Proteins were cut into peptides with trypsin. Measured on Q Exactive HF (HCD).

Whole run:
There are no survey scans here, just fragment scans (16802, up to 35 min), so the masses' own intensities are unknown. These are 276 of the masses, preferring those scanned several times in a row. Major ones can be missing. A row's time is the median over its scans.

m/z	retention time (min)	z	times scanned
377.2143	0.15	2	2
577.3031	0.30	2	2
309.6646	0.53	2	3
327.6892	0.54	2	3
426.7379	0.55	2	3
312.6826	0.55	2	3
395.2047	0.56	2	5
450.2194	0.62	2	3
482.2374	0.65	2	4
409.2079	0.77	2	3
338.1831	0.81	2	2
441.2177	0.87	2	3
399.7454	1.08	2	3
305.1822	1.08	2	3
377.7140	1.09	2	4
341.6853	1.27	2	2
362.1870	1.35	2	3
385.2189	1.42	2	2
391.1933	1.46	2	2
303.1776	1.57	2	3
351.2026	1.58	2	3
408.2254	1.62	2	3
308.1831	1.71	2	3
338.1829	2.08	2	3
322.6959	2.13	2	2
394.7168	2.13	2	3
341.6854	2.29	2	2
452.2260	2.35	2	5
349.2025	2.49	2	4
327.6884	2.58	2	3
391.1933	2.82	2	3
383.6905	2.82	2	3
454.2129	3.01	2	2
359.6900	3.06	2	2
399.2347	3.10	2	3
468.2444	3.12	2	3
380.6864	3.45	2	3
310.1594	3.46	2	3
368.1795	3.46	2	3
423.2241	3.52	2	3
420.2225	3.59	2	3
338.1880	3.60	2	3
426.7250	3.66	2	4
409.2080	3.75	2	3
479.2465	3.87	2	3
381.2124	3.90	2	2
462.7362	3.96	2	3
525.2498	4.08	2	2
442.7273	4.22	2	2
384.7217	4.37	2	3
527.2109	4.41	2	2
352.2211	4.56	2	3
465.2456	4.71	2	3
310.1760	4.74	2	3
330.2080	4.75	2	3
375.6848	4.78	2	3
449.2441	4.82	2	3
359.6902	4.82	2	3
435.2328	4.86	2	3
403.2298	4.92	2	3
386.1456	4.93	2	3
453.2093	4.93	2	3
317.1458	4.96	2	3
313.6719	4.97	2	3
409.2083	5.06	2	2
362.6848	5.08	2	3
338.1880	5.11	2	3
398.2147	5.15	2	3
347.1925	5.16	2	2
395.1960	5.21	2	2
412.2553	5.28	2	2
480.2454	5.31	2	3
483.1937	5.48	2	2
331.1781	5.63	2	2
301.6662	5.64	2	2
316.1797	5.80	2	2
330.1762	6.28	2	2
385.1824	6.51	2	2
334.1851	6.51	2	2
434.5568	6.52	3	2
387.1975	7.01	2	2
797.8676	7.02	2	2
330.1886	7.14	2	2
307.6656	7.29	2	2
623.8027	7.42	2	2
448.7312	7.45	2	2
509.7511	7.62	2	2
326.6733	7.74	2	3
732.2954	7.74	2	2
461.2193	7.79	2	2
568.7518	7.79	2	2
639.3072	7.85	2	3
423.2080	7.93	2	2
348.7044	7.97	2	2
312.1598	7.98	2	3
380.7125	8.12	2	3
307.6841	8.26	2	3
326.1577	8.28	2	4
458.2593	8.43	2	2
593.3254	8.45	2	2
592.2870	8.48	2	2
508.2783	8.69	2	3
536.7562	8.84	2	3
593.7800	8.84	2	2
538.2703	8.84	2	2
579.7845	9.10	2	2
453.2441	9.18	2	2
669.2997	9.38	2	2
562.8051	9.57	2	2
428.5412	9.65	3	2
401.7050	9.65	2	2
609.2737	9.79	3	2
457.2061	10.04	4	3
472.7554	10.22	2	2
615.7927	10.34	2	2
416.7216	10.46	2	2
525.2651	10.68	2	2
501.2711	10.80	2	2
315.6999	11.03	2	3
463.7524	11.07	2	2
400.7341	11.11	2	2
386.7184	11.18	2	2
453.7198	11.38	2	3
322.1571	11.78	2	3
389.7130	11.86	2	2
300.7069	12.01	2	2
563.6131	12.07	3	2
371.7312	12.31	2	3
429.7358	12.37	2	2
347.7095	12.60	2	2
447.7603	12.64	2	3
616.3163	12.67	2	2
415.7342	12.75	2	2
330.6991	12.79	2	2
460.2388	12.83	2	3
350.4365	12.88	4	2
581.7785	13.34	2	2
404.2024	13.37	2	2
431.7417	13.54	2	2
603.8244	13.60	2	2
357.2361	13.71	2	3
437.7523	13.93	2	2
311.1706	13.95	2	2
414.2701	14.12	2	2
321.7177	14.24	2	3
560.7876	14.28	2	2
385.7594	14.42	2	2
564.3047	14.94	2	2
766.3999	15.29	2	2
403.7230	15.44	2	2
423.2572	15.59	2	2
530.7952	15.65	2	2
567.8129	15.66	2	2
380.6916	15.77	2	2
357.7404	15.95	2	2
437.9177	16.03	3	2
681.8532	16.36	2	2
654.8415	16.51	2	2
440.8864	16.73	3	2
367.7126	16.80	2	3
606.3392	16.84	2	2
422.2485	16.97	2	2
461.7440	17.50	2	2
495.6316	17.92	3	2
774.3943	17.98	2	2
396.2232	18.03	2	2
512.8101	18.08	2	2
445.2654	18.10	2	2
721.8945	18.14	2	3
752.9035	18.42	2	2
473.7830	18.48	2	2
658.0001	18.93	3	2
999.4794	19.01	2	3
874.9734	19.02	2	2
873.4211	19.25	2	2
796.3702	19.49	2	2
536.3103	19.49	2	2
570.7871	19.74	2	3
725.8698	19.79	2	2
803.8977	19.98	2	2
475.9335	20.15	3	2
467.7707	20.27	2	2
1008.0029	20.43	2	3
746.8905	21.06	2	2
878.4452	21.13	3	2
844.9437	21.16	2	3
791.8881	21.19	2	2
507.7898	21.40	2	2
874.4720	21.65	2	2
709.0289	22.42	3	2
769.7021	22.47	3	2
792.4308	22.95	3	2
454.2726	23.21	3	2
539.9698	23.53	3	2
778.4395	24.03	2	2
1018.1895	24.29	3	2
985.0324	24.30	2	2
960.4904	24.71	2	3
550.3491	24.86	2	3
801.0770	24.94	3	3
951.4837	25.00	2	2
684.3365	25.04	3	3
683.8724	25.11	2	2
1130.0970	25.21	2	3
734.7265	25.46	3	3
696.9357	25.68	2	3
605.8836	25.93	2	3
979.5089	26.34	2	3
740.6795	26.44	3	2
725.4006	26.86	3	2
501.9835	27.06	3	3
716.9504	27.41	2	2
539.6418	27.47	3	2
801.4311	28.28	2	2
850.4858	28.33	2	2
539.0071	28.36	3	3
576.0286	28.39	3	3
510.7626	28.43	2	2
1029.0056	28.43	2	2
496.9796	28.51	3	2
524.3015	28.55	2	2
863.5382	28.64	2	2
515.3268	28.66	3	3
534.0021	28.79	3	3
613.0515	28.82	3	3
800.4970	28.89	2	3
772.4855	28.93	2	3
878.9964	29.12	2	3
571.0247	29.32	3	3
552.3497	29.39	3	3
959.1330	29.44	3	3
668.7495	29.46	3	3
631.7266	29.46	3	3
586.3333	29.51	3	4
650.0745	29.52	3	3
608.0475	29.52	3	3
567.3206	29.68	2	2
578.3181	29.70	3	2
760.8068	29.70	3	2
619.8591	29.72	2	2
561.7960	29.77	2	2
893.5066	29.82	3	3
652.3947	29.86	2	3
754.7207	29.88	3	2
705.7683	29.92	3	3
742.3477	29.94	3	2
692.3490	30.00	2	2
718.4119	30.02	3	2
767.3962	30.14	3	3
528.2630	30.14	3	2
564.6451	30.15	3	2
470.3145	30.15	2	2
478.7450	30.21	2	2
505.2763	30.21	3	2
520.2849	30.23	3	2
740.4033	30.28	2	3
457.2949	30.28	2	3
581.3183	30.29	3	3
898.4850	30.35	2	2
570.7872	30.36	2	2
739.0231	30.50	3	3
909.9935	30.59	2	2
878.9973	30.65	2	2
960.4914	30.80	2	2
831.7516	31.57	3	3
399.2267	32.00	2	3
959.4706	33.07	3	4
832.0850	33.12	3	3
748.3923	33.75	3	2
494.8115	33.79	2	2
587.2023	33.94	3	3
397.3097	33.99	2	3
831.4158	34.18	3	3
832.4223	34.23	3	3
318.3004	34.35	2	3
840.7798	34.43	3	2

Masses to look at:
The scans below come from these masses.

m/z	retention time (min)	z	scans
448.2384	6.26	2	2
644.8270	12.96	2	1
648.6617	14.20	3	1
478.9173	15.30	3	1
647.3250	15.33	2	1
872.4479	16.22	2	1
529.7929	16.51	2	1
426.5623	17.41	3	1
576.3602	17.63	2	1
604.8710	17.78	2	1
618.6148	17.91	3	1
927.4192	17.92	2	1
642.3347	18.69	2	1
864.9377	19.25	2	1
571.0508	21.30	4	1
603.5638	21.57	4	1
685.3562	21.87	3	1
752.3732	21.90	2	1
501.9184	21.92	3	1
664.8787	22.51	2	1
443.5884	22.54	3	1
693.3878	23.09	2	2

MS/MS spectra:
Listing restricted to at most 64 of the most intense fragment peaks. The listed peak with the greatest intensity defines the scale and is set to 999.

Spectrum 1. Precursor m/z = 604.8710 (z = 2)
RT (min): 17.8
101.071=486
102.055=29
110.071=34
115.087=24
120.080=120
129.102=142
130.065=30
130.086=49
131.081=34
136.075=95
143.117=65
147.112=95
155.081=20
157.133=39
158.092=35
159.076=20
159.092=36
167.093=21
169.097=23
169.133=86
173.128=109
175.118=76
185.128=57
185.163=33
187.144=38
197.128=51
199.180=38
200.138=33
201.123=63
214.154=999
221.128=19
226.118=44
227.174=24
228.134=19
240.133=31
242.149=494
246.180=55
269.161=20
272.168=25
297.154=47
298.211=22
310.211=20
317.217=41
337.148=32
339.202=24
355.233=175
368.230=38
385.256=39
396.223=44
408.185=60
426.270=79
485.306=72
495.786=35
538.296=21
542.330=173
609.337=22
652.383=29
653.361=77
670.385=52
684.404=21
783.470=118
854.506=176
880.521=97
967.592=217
Explained peaks: 214.154 a2 | 242.149 b2 | 101.071 a1 | 967.592 y10 | 854.506 y9 | 355.233 b3 | 542.330 y6 | 129.102 y1-18 | 783.470 y8 | 147.112 y1 | 426.270 b4 | 653.361 y7-17 | 485.306 y5 | 185.128 int(LA) | 246.180 y2 | 670.385 y7 | 130.086 y1-17 | 297.154 int(GPAA) | 396.223 int(LQGP) | 226.118 int(GPA) | 317.217 y3 | 157.133 int(LA-28) | 199.180 int(LL-28) | 240.133 int(PAA) | 339.202 int(PAAV) | 227.174 int(LL) | 169.097 int(PA) | 298.211 int(LLA) | 155.081 int(GP)
Top candidate: (+57.02)-ALLALQGPAAVK
Match confidence: 0.70
Lower-ranked matches: none found

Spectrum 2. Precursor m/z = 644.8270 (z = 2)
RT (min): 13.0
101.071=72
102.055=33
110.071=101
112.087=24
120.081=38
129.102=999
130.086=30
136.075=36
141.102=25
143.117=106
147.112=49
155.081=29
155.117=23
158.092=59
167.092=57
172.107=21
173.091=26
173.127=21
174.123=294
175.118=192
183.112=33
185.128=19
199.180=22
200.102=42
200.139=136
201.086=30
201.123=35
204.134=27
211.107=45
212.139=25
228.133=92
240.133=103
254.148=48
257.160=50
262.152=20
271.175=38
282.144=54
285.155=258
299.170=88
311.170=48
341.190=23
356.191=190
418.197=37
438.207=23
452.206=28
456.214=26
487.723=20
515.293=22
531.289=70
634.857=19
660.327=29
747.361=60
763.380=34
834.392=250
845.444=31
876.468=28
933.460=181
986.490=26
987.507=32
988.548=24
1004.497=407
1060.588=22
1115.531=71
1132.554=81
Explained peaks: 129.102 a1 | 1004.497 y10 | 285.155 b2 | 834.392 y8 | 175.118 y1 | 356.191 b3 | 933.460 y9 | 228.133 int(LGG) | 299.170 int(QAV) | 1132.554 y11 | 101.071 imm. Q | 1115.531 y11-17 | 531.289 y5 | 747.361 y7 | 158.092 y1-17 | 257.160 a2 | 200.102 int(QA) | 102.055 imm. E | 660.327 y6 | 986.490 y10-18 | 112.087 imm. R-17 | 172.107 int(QA-28)
Top candidate: (+57.02)-VQAVSSELGGER
Match confidence: 0.85
Lower-ranked matches: none found

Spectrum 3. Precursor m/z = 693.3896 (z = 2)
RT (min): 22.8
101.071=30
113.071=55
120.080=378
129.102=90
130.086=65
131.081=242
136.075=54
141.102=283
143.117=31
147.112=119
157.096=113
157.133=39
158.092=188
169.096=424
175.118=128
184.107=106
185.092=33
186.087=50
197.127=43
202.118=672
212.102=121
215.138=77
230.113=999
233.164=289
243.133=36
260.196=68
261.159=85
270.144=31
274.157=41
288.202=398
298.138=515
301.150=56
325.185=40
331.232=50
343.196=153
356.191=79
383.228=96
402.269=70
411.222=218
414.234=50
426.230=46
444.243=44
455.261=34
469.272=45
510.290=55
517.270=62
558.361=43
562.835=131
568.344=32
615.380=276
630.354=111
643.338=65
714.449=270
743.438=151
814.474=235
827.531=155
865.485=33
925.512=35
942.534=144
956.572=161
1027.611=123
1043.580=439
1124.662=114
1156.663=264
Explained peaks: 230.113 b2 | 202.118 a2 | 1043.580 y9 | 288.202 y2 | 1156.663 y10 | 131.081 a1 | 814.474 y7 | 158.092 y1-17 | 343.196 b3 | 743.438 y6 | 942.534 y8 | 175.118 y1 | 212.102 b2-18 | 630.354 y5 | 215.138 int(IT) | 643.338 b6 | 517.270 y4 | 301.150 int(TQA) | 414.234 int(AITQ) | 426.230 b4-18 | 444.243 b4 | 197.127 int(IT-18) | 325.185 b3-18 | 925.512 y8-17 | 101.071 imm. Q
Top candidate: (+57.02)-TAITQAIINDLR
Match confidence: 0.60
Lower-ranked matches: none found

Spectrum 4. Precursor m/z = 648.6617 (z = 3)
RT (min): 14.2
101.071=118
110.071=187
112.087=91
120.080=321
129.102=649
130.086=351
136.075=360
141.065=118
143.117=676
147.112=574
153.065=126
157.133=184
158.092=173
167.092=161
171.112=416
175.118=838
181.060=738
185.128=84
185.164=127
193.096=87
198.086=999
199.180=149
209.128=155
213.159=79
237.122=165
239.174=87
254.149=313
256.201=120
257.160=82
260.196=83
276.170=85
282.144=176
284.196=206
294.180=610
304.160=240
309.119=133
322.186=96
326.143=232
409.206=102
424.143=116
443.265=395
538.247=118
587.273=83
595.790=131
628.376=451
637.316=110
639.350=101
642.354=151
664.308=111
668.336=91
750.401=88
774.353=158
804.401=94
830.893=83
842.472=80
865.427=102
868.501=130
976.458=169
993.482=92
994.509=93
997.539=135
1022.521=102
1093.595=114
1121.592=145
Explained peaks: 143.117 a2 | 129.102 y1-18 | 147.112 y1 | 171.112 b2 | 136.075 imm. Y | 130.086 y1-17 | 284.196 b3 | 110.071 imm. H | 774.353 y14(2+) | 256.201 a3 | 101.071 imm. Q | 664.308 y12(2+) | 804.401 y7 | 830.893 y15(2+) | 260.196 y2
Top candidate: VAIIGYGSQGH(+57.02)AQAC(+57.02)NLK
Match confidence: 0.35
Lower-ranked matches: none found

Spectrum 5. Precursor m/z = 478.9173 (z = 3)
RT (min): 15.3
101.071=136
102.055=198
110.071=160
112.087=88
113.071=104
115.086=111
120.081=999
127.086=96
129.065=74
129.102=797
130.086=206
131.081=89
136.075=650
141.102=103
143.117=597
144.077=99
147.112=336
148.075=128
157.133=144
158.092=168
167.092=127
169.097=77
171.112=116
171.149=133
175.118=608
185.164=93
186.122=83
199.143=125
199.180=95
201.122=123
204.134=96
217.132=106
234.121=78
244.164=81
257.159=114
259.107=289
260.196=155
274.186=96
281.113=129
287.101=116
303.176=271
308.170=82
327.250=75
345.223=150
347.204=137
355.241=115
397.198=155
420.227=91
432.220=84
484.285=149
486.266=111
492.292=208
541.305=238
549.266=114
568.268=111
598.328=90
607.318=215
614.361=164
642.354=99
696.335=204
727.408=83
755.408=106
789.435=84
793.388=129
Explained peaks: 120.081 b2-17(2+) | 129.102 y1-18 | 147.112 y1 | 541.305 b5 | 130.086 y1-17 | 696.335 y5 | 102.055 imm. E | 614.361 a6 | 260.196 y2 | 397.198 y6(2+) | 484.285 b4 | 793.388 y6 | 355.241 b3 | 549.266 y4 | 642.354 b6 | 420.227 y3 | 112.087 imm. R-17 | 327.250 a3
Top candidate: RVVEGTPFEC(+57.02)LK
Match confidence: 0.99
Lower-ranked matches: none found

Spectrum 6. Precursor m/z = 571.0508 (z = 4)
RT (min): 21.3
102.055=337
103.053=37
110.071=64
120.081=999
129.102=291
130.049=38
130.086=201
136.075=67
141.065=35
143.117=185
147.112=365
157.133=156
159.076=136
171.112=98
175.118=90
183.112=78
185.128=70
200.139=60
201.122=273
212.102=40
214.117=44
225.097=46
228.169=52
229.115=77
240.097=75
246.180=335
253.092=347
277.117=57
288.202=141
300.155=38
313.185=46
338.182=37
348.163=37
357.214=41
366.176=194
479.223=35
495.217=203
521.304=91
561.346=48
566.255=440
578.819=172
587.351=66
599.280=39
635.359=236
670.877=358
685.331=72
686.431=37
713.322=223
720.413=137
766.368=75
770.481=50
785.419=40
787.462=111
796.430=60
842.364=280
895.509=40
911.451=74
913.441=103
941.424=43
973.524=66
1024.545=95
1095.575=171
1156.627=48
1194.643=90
Explained peaks: 120.081 imm. F | 566.255 b5 | 147.112 y1 | 670.877 y12(2+) | 253.092 b2 | 102.055 imm. E | 246.180 y2 | 129.102 y1-18 | 842.364 b7 | 201.122 int(TV) | 635.359 y11(2+) | 713.322 b6 | 495.217 b4 | 130.086 y1-17 | 366.176 b3 | 143.117 int(VA-28) | 578.819 y10(2+) | 157.133 int(AL-28) | 720.413 y13(2+) | 913.441 a8 | 171.112 int(VA) | 521.304 y9(2+) | 183.112 int(TV-18) | 229.115 int(EV) | 685.331 a6 | 185.128 int(AL) | 110.071 imm. H | 277.117 int(FE) | 228.169 y2-18 | 1156.627 y10 | 225.097 a2 | 214.117 int(NV) | 941.424 b8 | 357.214 y3-18 | 300.155 int(EVA) | 338.182 a3 | 348.163 b3-18
Top candidate: DHLEAFEVALDNVRPTVEVK
Match confidence: 0.99
Lower-ranked matches: none found

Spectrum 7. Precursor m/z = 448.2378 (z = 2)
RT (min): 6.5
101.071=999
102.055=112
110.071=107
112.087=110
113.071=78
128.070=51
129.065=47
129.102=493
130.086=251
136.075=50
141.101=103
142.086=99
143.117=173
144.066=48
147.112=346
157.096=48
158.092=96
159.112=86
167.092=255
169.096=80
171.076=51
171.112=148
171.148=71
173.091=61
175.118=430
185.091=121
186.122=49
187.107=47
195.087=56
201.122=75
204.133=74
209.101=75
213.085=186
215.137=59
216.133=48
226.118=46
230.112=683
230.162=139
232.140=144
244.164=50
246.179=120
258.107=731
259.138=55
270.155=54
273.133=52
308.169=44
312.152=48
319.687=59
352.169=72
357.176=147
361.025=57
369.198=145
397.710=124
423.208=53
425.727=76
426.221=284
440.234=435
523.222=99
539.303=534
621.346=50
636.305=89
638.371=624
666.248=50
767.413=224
Explained peaks: 101.071 a1 | 258.107 b2 | 230.112 a2 | 638.371 y6 | 539.303 y5 | 440.234 y4 | 175.118 y1 | 167.092 int(HG-28) | 767.413 y7 | 143.117 int(VA-28) | 171.112 int(VA) | 357.176 b3 | 369.198 y3 | 232.140 y2 | 102.055 imm. E | 112.087 imm. R-17 | 110.071 imm. H | 158.092 y1-17 | 209.101 int(AH) | 352.169 y3-17 | 319.687 y6(2+) | 195.087 int(HG) | 270.155 y5(2+) | 423.208 y4-17 | 621.346 y6-17 | 129.065 b1 | 308.169 int(VAH)
Top candidate: (+57.02)-AEVVAHGR
Match confidence: 0.90
Lower-ranked matches: none found

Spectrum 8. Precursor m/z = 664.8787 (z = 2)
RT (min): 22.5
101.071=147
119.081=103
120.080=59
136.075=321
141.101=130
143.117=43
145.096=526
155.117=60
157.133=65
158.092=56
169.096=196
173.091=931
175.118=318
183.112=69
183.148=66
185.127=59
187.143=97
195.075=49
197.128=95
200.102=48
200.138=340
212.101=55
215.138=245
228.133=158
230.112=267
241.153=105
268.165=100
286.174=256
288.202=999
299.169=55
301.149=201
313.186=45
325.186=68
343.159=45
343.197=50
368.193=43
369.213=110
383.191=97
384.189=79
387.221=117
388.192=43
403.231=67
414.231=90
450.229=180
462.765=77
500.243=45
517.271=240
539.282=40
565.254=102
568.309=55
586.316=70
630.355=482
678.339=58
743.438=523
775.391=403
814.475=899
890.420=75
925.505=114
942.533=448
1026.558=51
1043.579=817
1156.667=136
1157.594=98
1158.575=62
Explained peaks: 288.202 y2 | 173.091 b2 | 814.475 y7 | 1043.579 y9 | 145.096 a2 | 743.438 y6 | 630.355 y5 | 942.533 y8 | 200.138 int(IN-28) | 175.118 y1 | 230.112 int(TQ) | 286.174 b3 | 215.138 int(IT) | 517.271 y4 | 301.149 int(TQA) | 228.133 int(IN) | 101.071 imm. Q | 1156.667 y10 | 387.221 b4 | 925.505 y8-17 | 369.213 b4-18 | 268.165 b3-18 | 187.143 int(IT-28) | 197.128 int(IT-18) | 414.231 int(AITQ) | 462.765 y8-18(2+) | 586.316 b6 | 325.186 int(ITQ-18) | 403.231 y3 | 157.133 int(AI-28) | 185.127 int(AI) | 158.092 y1-17 | 212.101 int(TQ-18) | 568.309 b6-18 | 1026.558 y9-17 | 343.197 int(ITQ) | 200.102 int(QA) | 313.186 int(QAI) | 343.159 int(IND) | 500.243 y4-17
Top candidate: TAITQAIINDLR
Match confidence: 0.99
Lower-ranked matches: none found

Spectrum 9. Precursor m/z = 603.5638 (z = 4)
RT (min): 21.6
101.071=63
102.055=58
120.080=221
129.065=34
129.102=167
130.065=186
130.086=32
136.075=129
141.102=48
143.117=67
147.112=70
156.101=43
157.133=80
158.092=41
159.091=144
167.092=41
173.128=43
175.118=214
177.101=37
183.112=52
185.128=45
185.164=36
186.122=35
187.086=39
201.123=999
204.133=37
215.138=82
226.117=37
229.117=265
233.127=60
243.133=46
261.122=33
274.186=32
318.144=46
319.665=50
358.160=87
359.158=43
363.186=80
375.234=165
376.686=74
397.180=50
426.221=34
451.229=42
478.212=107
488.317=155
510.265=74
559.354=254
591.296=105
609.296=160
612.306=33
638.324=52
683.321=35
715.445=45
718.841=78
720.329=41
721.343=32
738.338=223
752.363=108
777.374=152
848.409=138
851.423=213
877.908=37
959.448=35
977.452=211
Explained peaks: 559.354 y5 | 175.118 y1 | 375.234 y3 | 488.317 y4 | 159.091 imm. W | 136.075 imm. Y | 718.841 b12(2+) | 102.055 imm. E | 318.144 int(PYG) | 715.445 y7 | 359.158 b3 | 158.092 y1-17 | 226.117 b2-18 | 683.321 b11(2+) | 274.186 y2
Top candidate: DKDLAWIEEH(+57.02)AAPYGVALTVR
Match confidence: 0.25
Lower-ranked matches: (+57.02)-DKDLAWIEEHAAPYGVALTVR, probability 0.10

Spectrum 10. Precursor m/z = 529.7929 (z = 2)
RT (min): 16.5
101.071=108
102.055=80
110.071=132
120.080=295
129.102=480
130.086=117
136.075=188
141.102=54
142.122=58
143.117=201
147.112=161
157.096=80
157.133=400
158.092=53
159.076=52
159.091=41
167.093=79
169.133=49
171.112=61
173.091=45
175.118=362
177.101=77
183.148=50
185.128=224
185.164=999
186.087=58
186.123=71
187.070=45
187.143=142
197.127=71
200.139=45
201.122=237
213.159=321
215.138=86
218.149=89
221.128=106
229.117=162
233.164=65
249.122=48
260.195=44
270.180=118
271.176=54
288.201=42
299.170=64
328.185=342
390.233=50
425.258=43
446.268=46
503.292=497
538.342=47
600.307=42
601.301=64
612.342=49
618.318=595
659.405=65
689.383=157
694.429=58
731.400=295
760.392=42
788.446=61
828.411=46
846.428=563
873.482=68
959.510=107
Explained peaks: 185.164 a2 | 618.318 y6 | 846.428 y8 | 503.292 y5 | 175.118 y1 | 328.185 b3 | 213.159 b2 | 731.400 y7 | 201.122 int(LD-28) | 229.117 int(LD) | 187.143 int(TL-28) | 959.510 y9 | 215.138 int(TL) | 197.127 int(TL-18) | 271.176 y2-17 | 158.092 y1-17 | 159.076 int(GT) | 446.268 y4 | 828.411 y8-18 | 600.307 y6-18 | 288.201 y2
Top candidate: VLDLN(+0.98)GGTLR
Match confidence: 0.99
Lower-ranked matches: none found

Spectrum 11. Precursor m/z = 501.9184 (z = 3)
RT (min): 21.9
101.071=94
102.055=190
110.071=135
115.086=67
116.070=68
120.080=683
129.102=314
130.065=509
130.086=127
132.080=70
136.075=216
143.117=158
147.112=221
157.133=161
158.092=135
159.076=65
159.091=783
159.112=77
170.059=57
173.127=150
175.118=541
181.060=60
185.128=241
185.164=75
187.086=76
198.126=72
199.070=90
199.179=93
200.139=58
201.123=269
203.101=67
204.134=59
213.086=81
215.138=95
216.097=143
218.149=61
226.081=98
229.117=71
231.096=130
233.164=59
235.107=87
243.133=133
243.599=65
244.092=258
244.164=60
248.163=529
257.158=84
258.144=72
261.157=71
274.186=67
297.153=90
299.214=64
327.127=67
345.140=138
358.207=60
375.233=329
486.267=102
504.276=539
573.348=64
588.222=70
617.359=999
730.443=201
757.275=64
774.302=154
Explained peaks: 617.359 y5 | 159.091 imm. W | 175.118 y1 | 504.276 y4 | 375.233 y3 | 201.123 int(TV) | 244.092 b2 | 730.443 y6 | 102.055 imm. E | 774.302 b6 | 173.127 int(TV-28) | 216.097 a2 | 345.140 b3 | 158.092 y1-17 | 243.133 int(LE) | 231.096 int(ET) | 486.267 y4-18 | 226.081 b2-18 | 215.138 int(LE-28) | 257.158 y2-17 | 213.086 int(ET-18) | 588.222 b5 | 274.186 y2 | 203.101 int(ET-28) | 327.127 b3-18 | 757.275 b6-17 | 358.207 y3-17
Top candidate: NETENWLLETVR
Match confidence: 0.99
Lower-ranked matches: none found

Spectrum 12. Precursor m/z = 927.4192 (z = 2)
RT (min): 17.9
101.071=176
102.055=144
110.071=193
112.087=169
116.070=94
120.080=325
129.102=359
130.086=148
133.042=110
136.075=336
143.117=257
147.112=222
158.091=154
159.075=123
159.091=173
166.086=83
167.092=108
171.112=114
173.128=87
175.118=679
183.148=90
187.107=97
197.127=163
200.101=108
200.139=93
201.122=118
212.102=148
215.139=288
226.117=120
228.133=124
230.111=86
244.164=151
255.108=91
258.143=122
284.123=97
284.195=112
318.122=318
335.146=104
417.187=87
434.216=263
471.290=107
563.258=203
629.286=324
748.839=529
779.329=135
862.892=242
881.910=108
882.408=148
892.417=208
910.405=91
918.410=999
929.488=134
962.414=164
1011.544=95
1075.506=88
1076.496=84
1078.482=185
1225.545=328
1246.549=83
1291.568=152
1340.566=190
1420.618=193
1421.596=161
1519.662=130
Explained peaks: 918.410 precursor-18(2+) | 175.118 y1 | 748.839 y12(2+) | 1225.545 y10 | 120.080 imm. F | 629.286 b5 | 318.122 y2-17 | 215.139 a2 | 434.216 y3 | 862.892 y14(2+) | 892.417 y7 | 563.258 y4 | 1420.618 b12 | 1340.566 y11 | 1078.482 y9 | 112.087 imm. R-17 | 962.414 b8 | 158.091 y1-17 | 1291.568 b11 | 102.055 a1 | 779.329 y6 | 1519.662 b13 | 201.122 int(LS) | 133.042 imm. C(cam) | 335.146 y2 | 1075.506 b9 | 173.128 int(LS-28) | 417.187 b7(2+)
Top candidate: ELDRDFGELSEEVC(+57.02)R
Match confidence: 0.99
Lower-ranked matches: none found

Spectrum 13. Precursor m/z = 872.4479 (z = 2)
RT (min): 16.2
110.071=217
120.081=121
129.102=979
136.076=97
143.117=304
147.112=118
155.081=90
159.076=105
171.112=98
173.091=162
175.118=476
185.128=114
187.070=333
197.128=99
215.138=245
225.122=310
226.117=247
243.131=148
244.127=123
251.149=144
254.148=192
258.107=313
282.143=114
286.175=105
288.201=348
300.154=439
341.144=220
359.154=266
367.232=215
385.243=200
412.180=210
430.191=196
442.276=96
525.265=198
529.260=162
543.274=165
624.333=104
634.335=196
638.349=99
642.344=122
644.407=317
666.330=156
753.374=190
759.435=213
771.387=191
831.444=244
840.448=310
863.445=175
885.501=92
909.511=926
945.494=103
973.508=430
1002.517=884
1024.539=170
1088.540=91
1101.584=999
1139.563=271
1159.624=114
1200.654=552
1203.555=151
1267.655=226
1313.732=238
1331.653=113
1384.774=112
Explained peaks: 909.511 y8-64 | 175.118 y1 | 300.154 b3 | 973.508 y8 | 840.448 precursor-64(2+) | 225.122 b2-18 | 1139.563 y10-64 | 359.154 int(KN(+0.98)D) | 215.138 a2 | 1267.655 y11-64 | 341.144 int(DPQ) | 634.335 y11-64(2+) | 771.387 b7 | 753.374 b7-18 | 863.445 precursor-18(2+) | 1024.539 y9-64 | 666.330 y11(2+) | 1203.555 y10 | 243.131 b2 | 282.143 b3-18 | 1331.653 y11 | 638.349 b6-18 | 442.276 y4-64 | 1088.540 y9
Top candidate: ELGIKN(+0.98)DPQLELAM(+15.99)R
Match confidence: 0.98
Lower-ranked matches: none found

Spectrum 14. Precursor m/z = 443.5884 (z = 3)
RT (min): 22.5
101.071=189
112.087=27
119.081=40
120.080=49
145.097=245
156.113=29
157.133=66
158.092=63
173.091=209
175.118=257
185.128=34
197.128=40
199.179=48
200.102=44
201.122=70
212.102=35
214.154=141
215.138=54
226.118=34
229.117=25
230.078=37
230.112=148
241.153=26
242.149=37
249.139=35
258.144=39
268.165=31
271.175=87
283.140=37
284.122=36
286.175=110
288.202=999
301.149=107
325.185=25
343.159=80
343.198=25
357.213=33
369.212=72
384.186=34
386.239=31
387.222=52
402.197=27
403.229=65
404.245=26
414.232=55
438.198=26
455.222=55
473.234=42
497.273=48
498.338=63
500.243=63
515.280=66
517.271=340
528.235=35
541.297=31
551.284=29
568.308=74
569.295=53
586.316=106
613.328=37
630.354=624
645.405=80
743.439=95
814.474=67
The same neutral mass as scan 8, in a different charge state and at about the same time. Recurring here: scan 8's b6, y1, y2, y3, y4, y5, y6 and y7.
Explained peaks: 288.202 y2 | 630.354 y5 | 517.271 y4 | 175.118 y1 | 145.097 a2 | 173.091 b2 | 101.071 imm. Q | 230.112 int(TQ) | 286.175 b3 | 301.149 int(TQA) | 586.316 b6 | 743.439 y6 | 271.175 y2-17 | 343.159 int(IND) | 568.308 b6-18 | 369.212 b4-18 | 201.122 int(DL-28) | 814.474 y7 | 157.133 int(AI-28) | 515.280 b5 | 403.229 y3 | 158.092 y1-17 | 500.243 y4-17 | 414.232 int(AITQ) | 215.138 int(IT) | 569.295 b6-17 | 387.222 b4 | 497.273 b5-18 | 200.102 int(QA) | 197.128 int(IT-18) | 613.328 y5-17 | 283.140 int(TQA-18) | 230.078 int(ND) | 212.102 int(TQ-18) | 185.128 int(AI) | 268.165 b3-18 | 112.087 imm. R-17 | 343.198 int(ITQ) | 229.117 int(DL) | 325.185 int(ITQ-18)
Top candidate: TAITQAIINDLR
Match confidence: 0.99
Lower-ranked matches: none found

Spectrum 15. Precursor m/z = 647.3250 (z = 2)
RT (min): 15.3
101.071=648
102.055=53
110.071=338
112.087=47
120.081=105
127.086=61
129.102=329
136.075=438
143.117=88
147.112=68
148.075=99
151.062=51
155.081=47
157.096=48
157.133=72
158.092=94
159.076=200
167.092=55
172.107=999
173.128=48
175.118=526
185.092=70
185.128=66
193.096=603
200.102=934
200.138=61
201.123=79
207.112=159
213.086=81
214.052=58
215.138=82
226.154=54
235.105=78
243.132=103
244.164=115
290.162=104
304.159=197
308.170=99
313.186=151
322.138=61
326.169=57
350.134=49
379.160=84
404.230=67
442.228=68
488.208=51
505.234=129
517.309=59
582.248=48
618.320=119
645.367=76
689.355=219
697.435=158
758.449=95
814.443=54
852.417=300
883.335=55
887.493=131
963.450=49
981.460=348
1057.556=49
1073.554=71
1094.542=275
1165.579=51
Explained peaks: 172.107 a2 | 200.102 b2 | 101.071 a1 | 175.118 y1 | 136.075 imm. Y | 981.460 y8 | 852.417 y7 | 1094.542 y9 | 689.355 y6 | 207.112 int(YA-28) | 313.186 b3 | 505.234 y4 | 618.320 y5 | 243.132 int(IE) | 158.092 y1-17 | 215.138 int(IT) | 235.105 int(YA) | 157.133 int(AI-28) | 442.228 b4 | 185.128 int(AI) | 102.055 imm. E | 1165.579 y10 | 488.208 y4-17 | 963.450 y8-18 | 112.087 imm. R-17
Top candidate: (+57.02)-AAIEYAITNDR
Match confidence: 0.85
Lower-ranked matches: none found

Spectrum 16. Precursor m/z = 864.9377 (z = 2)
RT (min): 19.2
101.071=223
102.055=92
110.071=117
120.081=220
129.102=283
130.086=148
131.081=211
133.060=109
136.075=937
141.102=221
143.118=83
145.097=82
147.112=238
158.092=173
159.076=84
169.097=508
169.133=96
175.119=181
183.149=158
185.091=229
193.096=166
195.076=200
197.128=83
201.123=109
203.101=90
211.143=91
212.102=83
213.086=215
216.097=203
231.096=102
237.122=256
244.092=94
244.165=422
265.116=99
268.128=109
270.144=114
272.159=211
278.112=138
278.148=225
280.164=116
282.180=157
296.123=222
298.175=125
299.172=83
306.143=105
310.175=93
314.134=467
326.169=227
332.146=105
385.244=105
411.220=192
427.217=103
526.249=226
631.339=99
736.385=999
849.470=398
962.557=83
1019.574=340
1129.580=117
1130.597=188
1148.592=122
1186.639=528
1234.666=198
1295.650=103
Explained peaks: 736.385 y6 | 136.075 imm. Y | 314.134 b3-18 | 849.470 y7 | 1019.574 y9 | 129.102 y1-18 | 147.112 y1 | 326.169 int(PID) | 526.249 y4 | 101.071 imm. Q | 213.086 b2-18 | 1234.666 y11 | 411.220 y3 | 1130.597 y10-17 | 130.086 y1-17 | 332.146 b3 | 427.217 int(PIDT) | 231.096 b2 | 310.175 y2 | 102.055 a1 | 203.101 a2 | 962.557 y8 | 299.172 int(QGI)
Top candidate: ETTYSQGILPIDTYK
Match confidence: 0.99
Lower-ranked matches: none found

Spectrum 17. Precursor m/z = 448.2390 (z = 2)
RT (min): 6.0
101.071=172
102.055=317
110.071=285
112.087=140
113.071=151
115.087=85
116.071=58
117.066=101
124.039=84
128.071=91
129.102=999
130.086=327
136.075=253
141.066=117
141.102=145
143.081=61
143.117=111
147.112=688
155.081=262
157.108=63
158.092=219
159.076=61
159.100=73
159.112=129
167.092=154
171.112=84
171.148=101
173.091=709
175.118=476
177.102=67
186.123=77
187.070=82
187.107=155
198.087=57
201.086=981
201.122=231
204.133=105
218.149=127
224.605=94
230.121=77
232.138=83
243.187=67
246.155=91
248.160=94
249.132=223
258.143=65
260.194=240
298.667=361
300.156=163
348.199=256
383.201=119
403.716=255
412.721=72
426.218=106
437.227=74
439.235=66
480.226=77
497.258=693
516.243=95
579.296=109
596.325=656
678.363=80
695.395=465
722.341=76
Explained peaks: 201.086 b2 | 173.091 a2 | 497.258 y4 | 596.325 y5 | 175.118 y1 | 695.395 y6 | 298.667 y5(2+) | 102.055 imm. E | 110.071 imm. H | 348.199 y6(2+) | 403.716 y7-18(2+) | 249.132 y4(2+) | 158.092 y1-17 | 300.156 b3 | 112.087 imm. R-17 | 143.117 int(VA-28) | 579.296 y5-17 | 426.218 y3 | 171.112 int(VA) | 232.138 y2 | 678.363 y6-17 | 480.226 y4-17 | 412.721 y7(2+) | 439.235 precursor-18(2+) | 157.108 y1-18
Top candidate: AEVVAH(+57.02)GR
Match confidence: 0.90
Lower-ranked matches: none found

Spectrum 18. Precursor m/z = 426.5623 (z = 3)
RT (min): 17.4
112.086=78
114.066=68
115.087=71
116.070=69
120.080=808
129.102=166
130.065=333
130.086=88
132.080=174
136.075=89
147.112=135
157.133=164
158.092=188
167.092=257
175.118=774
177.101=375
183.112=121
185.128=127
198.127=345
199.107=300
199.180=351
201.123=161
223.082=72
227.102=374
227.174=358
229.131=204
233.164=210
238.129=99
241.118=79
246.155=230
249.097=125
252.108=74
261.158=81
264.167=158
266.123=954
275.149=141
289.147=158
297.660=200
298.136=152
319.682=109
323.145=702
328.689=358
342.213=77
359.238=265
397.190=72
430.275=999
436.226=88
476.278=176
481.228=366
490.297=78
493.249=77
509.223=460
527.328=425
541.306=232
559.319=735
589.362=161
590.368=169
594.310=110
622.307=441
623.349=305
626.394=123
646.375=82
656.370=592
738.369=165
Explained peaks: 430.275 y4 | 266.123 b2 | 175.118 y1 | 559.319 y5 | 323.145 b3 | 656.370 y6 | 509.223 b4 | 622.307 b5 | 227.102 int(PE) | 481.228 a4 | 328.689 y6(2+) | 199.107 int(PE-28) | 359.238 y3 | 541.306 y5-18 | 246.155 y2 | 229.131 y2-17 | 158.092 y1-17 | 157.133 int(AL-28) | 298.136 int(PEA) | 185.128 int(AL) | 594.310 a5 | 319.682 y6-18(2+) | 238.129 a2 | 112.086 imm. R-17 | 342.213 y3-17
Top candidate: (+57.02)-AHGWLPEALAR
Match confidence: 0.45
Lower-ranked matches: AH(+57.02)GWLPEALAR, probability 0.25

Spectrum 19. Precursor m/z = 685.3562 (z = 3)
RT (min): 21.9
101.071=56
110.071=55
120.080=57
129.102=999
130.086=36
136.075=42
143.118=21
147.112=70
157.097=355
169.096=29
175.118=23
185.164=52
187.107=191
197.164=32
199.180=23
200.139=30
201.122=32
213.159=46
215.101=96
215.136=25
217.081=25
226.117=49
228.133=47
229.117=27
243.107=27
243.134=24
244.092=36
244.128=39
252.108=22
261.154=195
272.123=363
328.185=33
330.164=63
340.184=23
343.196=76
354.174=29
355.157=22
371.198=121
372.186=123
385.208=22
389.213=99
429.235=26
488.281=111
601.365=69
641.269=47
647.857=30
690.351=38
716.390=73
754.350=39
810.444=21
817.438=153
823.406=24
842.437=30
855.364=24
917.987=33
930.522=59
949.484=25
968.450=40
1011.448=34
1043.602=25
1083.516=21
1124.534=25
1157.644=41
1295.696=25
Explained peaks: 129.102 a2 | 272.123 b3 | 157.097 b2 | 261.154 y2 | 187.107 int(VD-28) | 817.438 y7 | 372.186 y3-17 | 488.281 y4 | 389.213 y3 | 215.101 int(VD) | 716.390 y6 | 147.112 y1 | 601.365 y5 | 330.164 int(LTD) | 930.522 y8 | 101.071 imm. Q | 110.071 imm. H | 185.164 int(VL-28) | 228.133 int(NL) | 213.159 int(VL) | 1157.644 y10 | 244.128 a3 | 130.086 y1-17 | 1011.448 b9 | 328.185 int(DVL) | 201.122 int(DI-28) | 200.139 int(NL-28) | 647.857 y11(2+) | 842.437 y14(2+) | 243.107 int(QN) | 229.117 int(DI) | 429.235 int(TDIV) | 949.484 y16(2+) | 215.136 int(LT) | 217.081 int(TD) | 1124.534 b10 | 1043.602 y9 | 243.134 int(LE) | 252.108 int(HN)
Top candidate: GVDVLEM(+15.99)HNLLTDIVQNK
Match confidence: 0.99
Lower-ranked matches: none found

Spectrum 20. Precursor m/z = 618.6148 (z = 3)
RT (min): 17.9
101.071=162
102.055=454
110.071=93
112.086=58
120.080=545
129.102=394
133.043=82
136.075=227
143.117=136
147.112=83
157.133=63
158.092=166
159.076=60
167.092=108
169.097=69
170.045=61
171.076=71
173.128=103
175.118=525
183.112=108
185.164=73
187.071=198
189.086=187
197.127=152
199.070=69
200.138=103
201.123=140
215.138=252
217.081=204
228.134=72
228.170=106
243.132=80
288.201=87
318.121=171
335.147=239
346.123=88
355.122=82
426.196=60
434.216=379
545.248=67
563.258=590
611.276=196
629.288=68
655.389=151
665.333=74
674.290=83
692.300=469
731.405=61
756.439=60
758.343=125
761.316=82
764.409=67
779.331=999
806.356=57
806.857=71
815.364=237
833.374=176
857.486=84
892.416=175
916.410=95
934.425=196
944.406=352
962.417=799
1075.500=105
Same neutral mass as scan 12, at another charge and at about the same time. Shared peaks include scan 12's b8, b9, y1, y2, y3, y4, y6 and y7.
Explained peaks: 779.331 y6 | 962.417 b8 | 563.258 y4 | 120.080 imm. F | 175.118 y1 | 692.300 y5 | 102.055 a1 | 434.216 y3 | 944.406 b8-18 | 215.138 a2 | 335.147 y2 | 815.364 b7-18 | 217.081 int(SE) | 187.071 int(GE) | 611.276 b5-18 | 934.425 a8 | 189.086 int(SE-28) | 833.374 b7 | 892.416 y7 | 318.121 y2-17 | 158.092 y1-17 | 201.123 int(LS) | 758.343 b6-18 | 183.112 int(LS-18) | 1075.500 b9 | 173.128 int(LS-28) | 346.123 int(SEE) | 674.290 y5-18 | 133.043 imm. C(cam) | 761.316 y6-18 | 243.132 b2 | 806.857 y13(2+)+i | 199.070 int(SE-18) | 629.288 b5 | 545.248 y4-18 | 159.076 int(GE-28) | 112.086 imm. R-17 | 806.356 y13(2+)
Top candidate: ELDRDFGELSEEVC(+57.02)R
Match confidence: 0.99
Lower-ranked matches: none found

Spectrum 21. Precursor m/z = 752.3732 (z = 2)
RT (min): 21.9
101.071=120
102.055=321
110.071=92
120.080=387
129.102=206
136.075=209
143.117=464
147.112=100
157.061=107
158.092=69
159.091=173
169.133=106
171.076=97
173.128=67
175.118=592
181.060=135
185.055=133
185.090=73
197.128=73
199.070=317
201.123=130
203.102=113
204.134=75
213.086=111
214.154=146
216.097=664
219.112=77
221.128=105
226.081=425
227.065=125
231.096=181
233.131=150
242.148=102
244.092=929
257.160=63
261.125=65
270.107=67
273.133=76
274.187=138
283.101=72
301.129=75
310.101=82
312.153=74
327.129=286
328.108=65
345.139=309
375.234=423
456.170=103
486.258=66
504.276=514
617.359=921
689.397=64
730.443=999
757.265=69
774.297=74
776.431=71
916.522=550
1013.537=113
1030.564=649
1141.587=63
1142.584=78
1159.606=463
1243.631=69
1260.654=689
Same neutral mass as scan 11, in a different charge state and at about the same time. Recurring here: scan 11's b3, b6, y1, y2, y3, y4, y5 and y6.
Explained peaks: 730.443 y6 | 244.092 b2 | 617.359 y5 | 1260.654 y10 | 216.097 a2 | 1030.564 y8 | 175.118 y1 | 916.522 y7 | 504.276 y4 | 1159.606 y9 | 226.081 b2-18 | 375.234 y3 | 102.055 imm. E | 345.139 b3 | 327.129 b3-18 | 231.096 int(ET) | 159.091 imm. W | 274.187 y2 | 201.123 int(TV) | 227.065 b2-17 | 1013.537 y8-17 | 203.102 int(ET-28) | 213.086 int(ET-18) | 456.170 b4-18 | 1142.584 y9-17 | 273.133 int(NW-28) | 301.129 int(NW) | 774.297 b6 | 1243.631 y10-17 | 158.092 y1-17 | 173.128 int(TV-28) | 257.160 y2-17 | 1141.587 y9-18
Top candidate: NETENWLLETVR
Match confidence: 0.99
Lower-ranked matches: none found

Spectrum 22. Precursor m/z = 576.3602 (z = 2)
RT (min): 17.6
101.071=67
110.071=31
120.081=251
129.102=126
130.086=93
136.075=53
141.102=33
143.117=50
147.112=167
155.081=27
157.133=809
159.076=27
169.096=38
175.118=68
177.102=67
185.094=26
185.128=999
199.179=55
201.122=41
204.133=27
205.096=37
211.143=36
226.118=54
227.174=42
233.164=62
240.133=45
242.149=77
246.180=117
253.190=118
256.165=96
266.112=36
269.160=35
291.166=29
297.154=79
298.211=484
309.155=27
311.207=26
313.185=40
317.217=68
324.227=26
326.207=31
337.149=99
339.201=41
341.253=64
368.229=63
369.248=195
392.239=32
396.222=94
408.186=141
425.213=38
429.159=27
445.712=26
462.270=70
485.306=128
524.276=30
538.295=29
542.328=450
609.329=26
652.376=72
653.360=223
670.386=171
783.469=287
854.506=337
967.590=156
Explained peaks: 185.128 b2 | 157.133 a2 | 298.211 b3 | 542.328 y6 | 854.506 y9 | 783.469 y8 | 653.360 y7-17 | 369.248 b4 | 670.386 y7 | 147.112 y1 | 967.590 y10 | 485.306 y5 | 129.102 y1-18 | 246.180 y2 | 396.222 int(LQGP) | 130.086 y1-17 | 297.154 int(GPAA) | 242.149 int(LQ) | 317.217 y3 | 101.071 imm. Q | 341.253 a4 | 199.179 int(LL-28) | 226.118 int(GPA) | 240.133 int(PAA) | 227.174 int(LL) | 339.201 int(PAAV) | 313.185 int(ALQ) | 169.096 int(PA) | 141.102 int(PA-28) | 392.239 y8(2+) | 155.081 int(GP)
Top candidate: ALLALQGPAAVK
Match confidence: 0.99
Lower-ranked matches: none found

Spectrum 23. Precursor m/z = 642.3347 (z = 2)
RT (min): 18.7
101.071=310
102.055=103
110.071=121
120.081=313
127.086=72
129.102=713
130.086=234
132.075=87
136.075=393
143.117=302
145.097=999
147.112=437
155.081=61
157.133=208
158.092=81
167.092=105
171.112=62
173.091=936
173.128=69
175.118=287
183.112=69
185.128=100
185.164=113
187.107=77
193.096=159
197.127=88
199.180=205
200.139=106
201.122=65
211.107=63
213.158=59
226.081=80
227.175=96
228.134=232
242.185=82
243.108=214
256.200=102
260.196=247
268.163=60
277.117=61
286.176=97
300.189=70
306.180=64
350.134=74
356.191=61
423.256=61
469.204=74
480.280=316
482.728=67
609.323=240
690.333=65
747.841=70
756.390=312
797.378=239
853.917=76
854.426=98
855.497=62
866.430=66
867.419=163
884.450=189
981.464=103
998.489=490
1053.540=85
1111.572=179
Explained peaks: 145.097 a2 | 173.091 b2 | 129.102 y1-18 | 998.489 y8 | 147.112 y1 | 136.075 imm. Y | 480.280 y4 | 120.081 imm. F | 756.390 y6 | 101.071 imm. Q | 260.196 y2 | 609.323 y5 | 130.086 y1-17 | 228.134 int(IN) | 243.108 int(NQ) | 157.133 int(AI-28) | 884.450 y7 | 1111.572 y9 | 867.419 y7-17 | 200.139 int(IN-28) | 981.464 y8-17 | 102.055 imm. E | 185.128 int(AI) | 286.176 b3 | 242.185 y2-18 | 350.134 int(EGY) | 866.430 y7-18 | 423.256 y3 | 277.117 int(FE) | 356.191 int(INQ) | 155.081 b2-18 | 268.163 b3-18
Top candidate: TAINQFEGYIK
Match confidence: 0.99
Lower-ranked matches: none found

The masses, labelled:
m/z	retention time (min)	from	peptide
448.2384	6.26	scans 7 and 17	AEVVAH(+57.02)GR
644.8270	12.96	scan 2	(+57.02)-VQAVSSELGGER
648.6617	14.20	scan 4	VAIIGYGSQGH(+57.02)AQAC(+57.02)NLK (only a guess)
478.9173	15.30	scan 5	RVVEGTPFEC(+57.02)LK
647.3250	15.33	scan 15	(+57.02)-AAIEYAITNDR
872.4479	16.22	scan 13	ELGIKN(+0.98)DPQLELAM(+15.99)R
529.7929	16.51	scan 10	VLDLN(+0.98)GGTLR
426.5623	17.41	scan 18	(+57.02)-AHGWLPEALAR (only a guess)
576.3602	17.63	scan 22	ALLALQGPAAVK
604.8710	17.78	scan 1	(+57.02)-ALLALQGPAAVK (uncertain)
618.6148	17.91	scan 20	ELDRDFGELSEEVC(+57.02)R
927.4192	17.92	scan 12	ELDRDFGELSEEVC(+57.02)R
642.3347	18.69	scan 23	TAINQFEGYIK
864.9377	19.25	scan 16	ETTYSQGILPIDTYK
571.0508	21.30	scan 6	DHLEAFEVALDNVRPTVEVK
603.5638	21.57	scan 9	DKDLAWIEEH(+57.02)AAPYGVALTVR (only a guess)
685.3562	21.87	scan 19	GVDVLEM(+15.99)HNLLTDIVQNK
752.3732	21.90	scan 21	NETENWLLETVR
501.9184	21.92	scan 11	NETENWLLETVR
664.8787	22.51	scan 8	TAITQAIINDLR
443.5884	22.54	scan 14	TAITQAIINDLR
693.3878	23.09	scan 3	(+57.02)-TAITQAIINDLR (uncertain)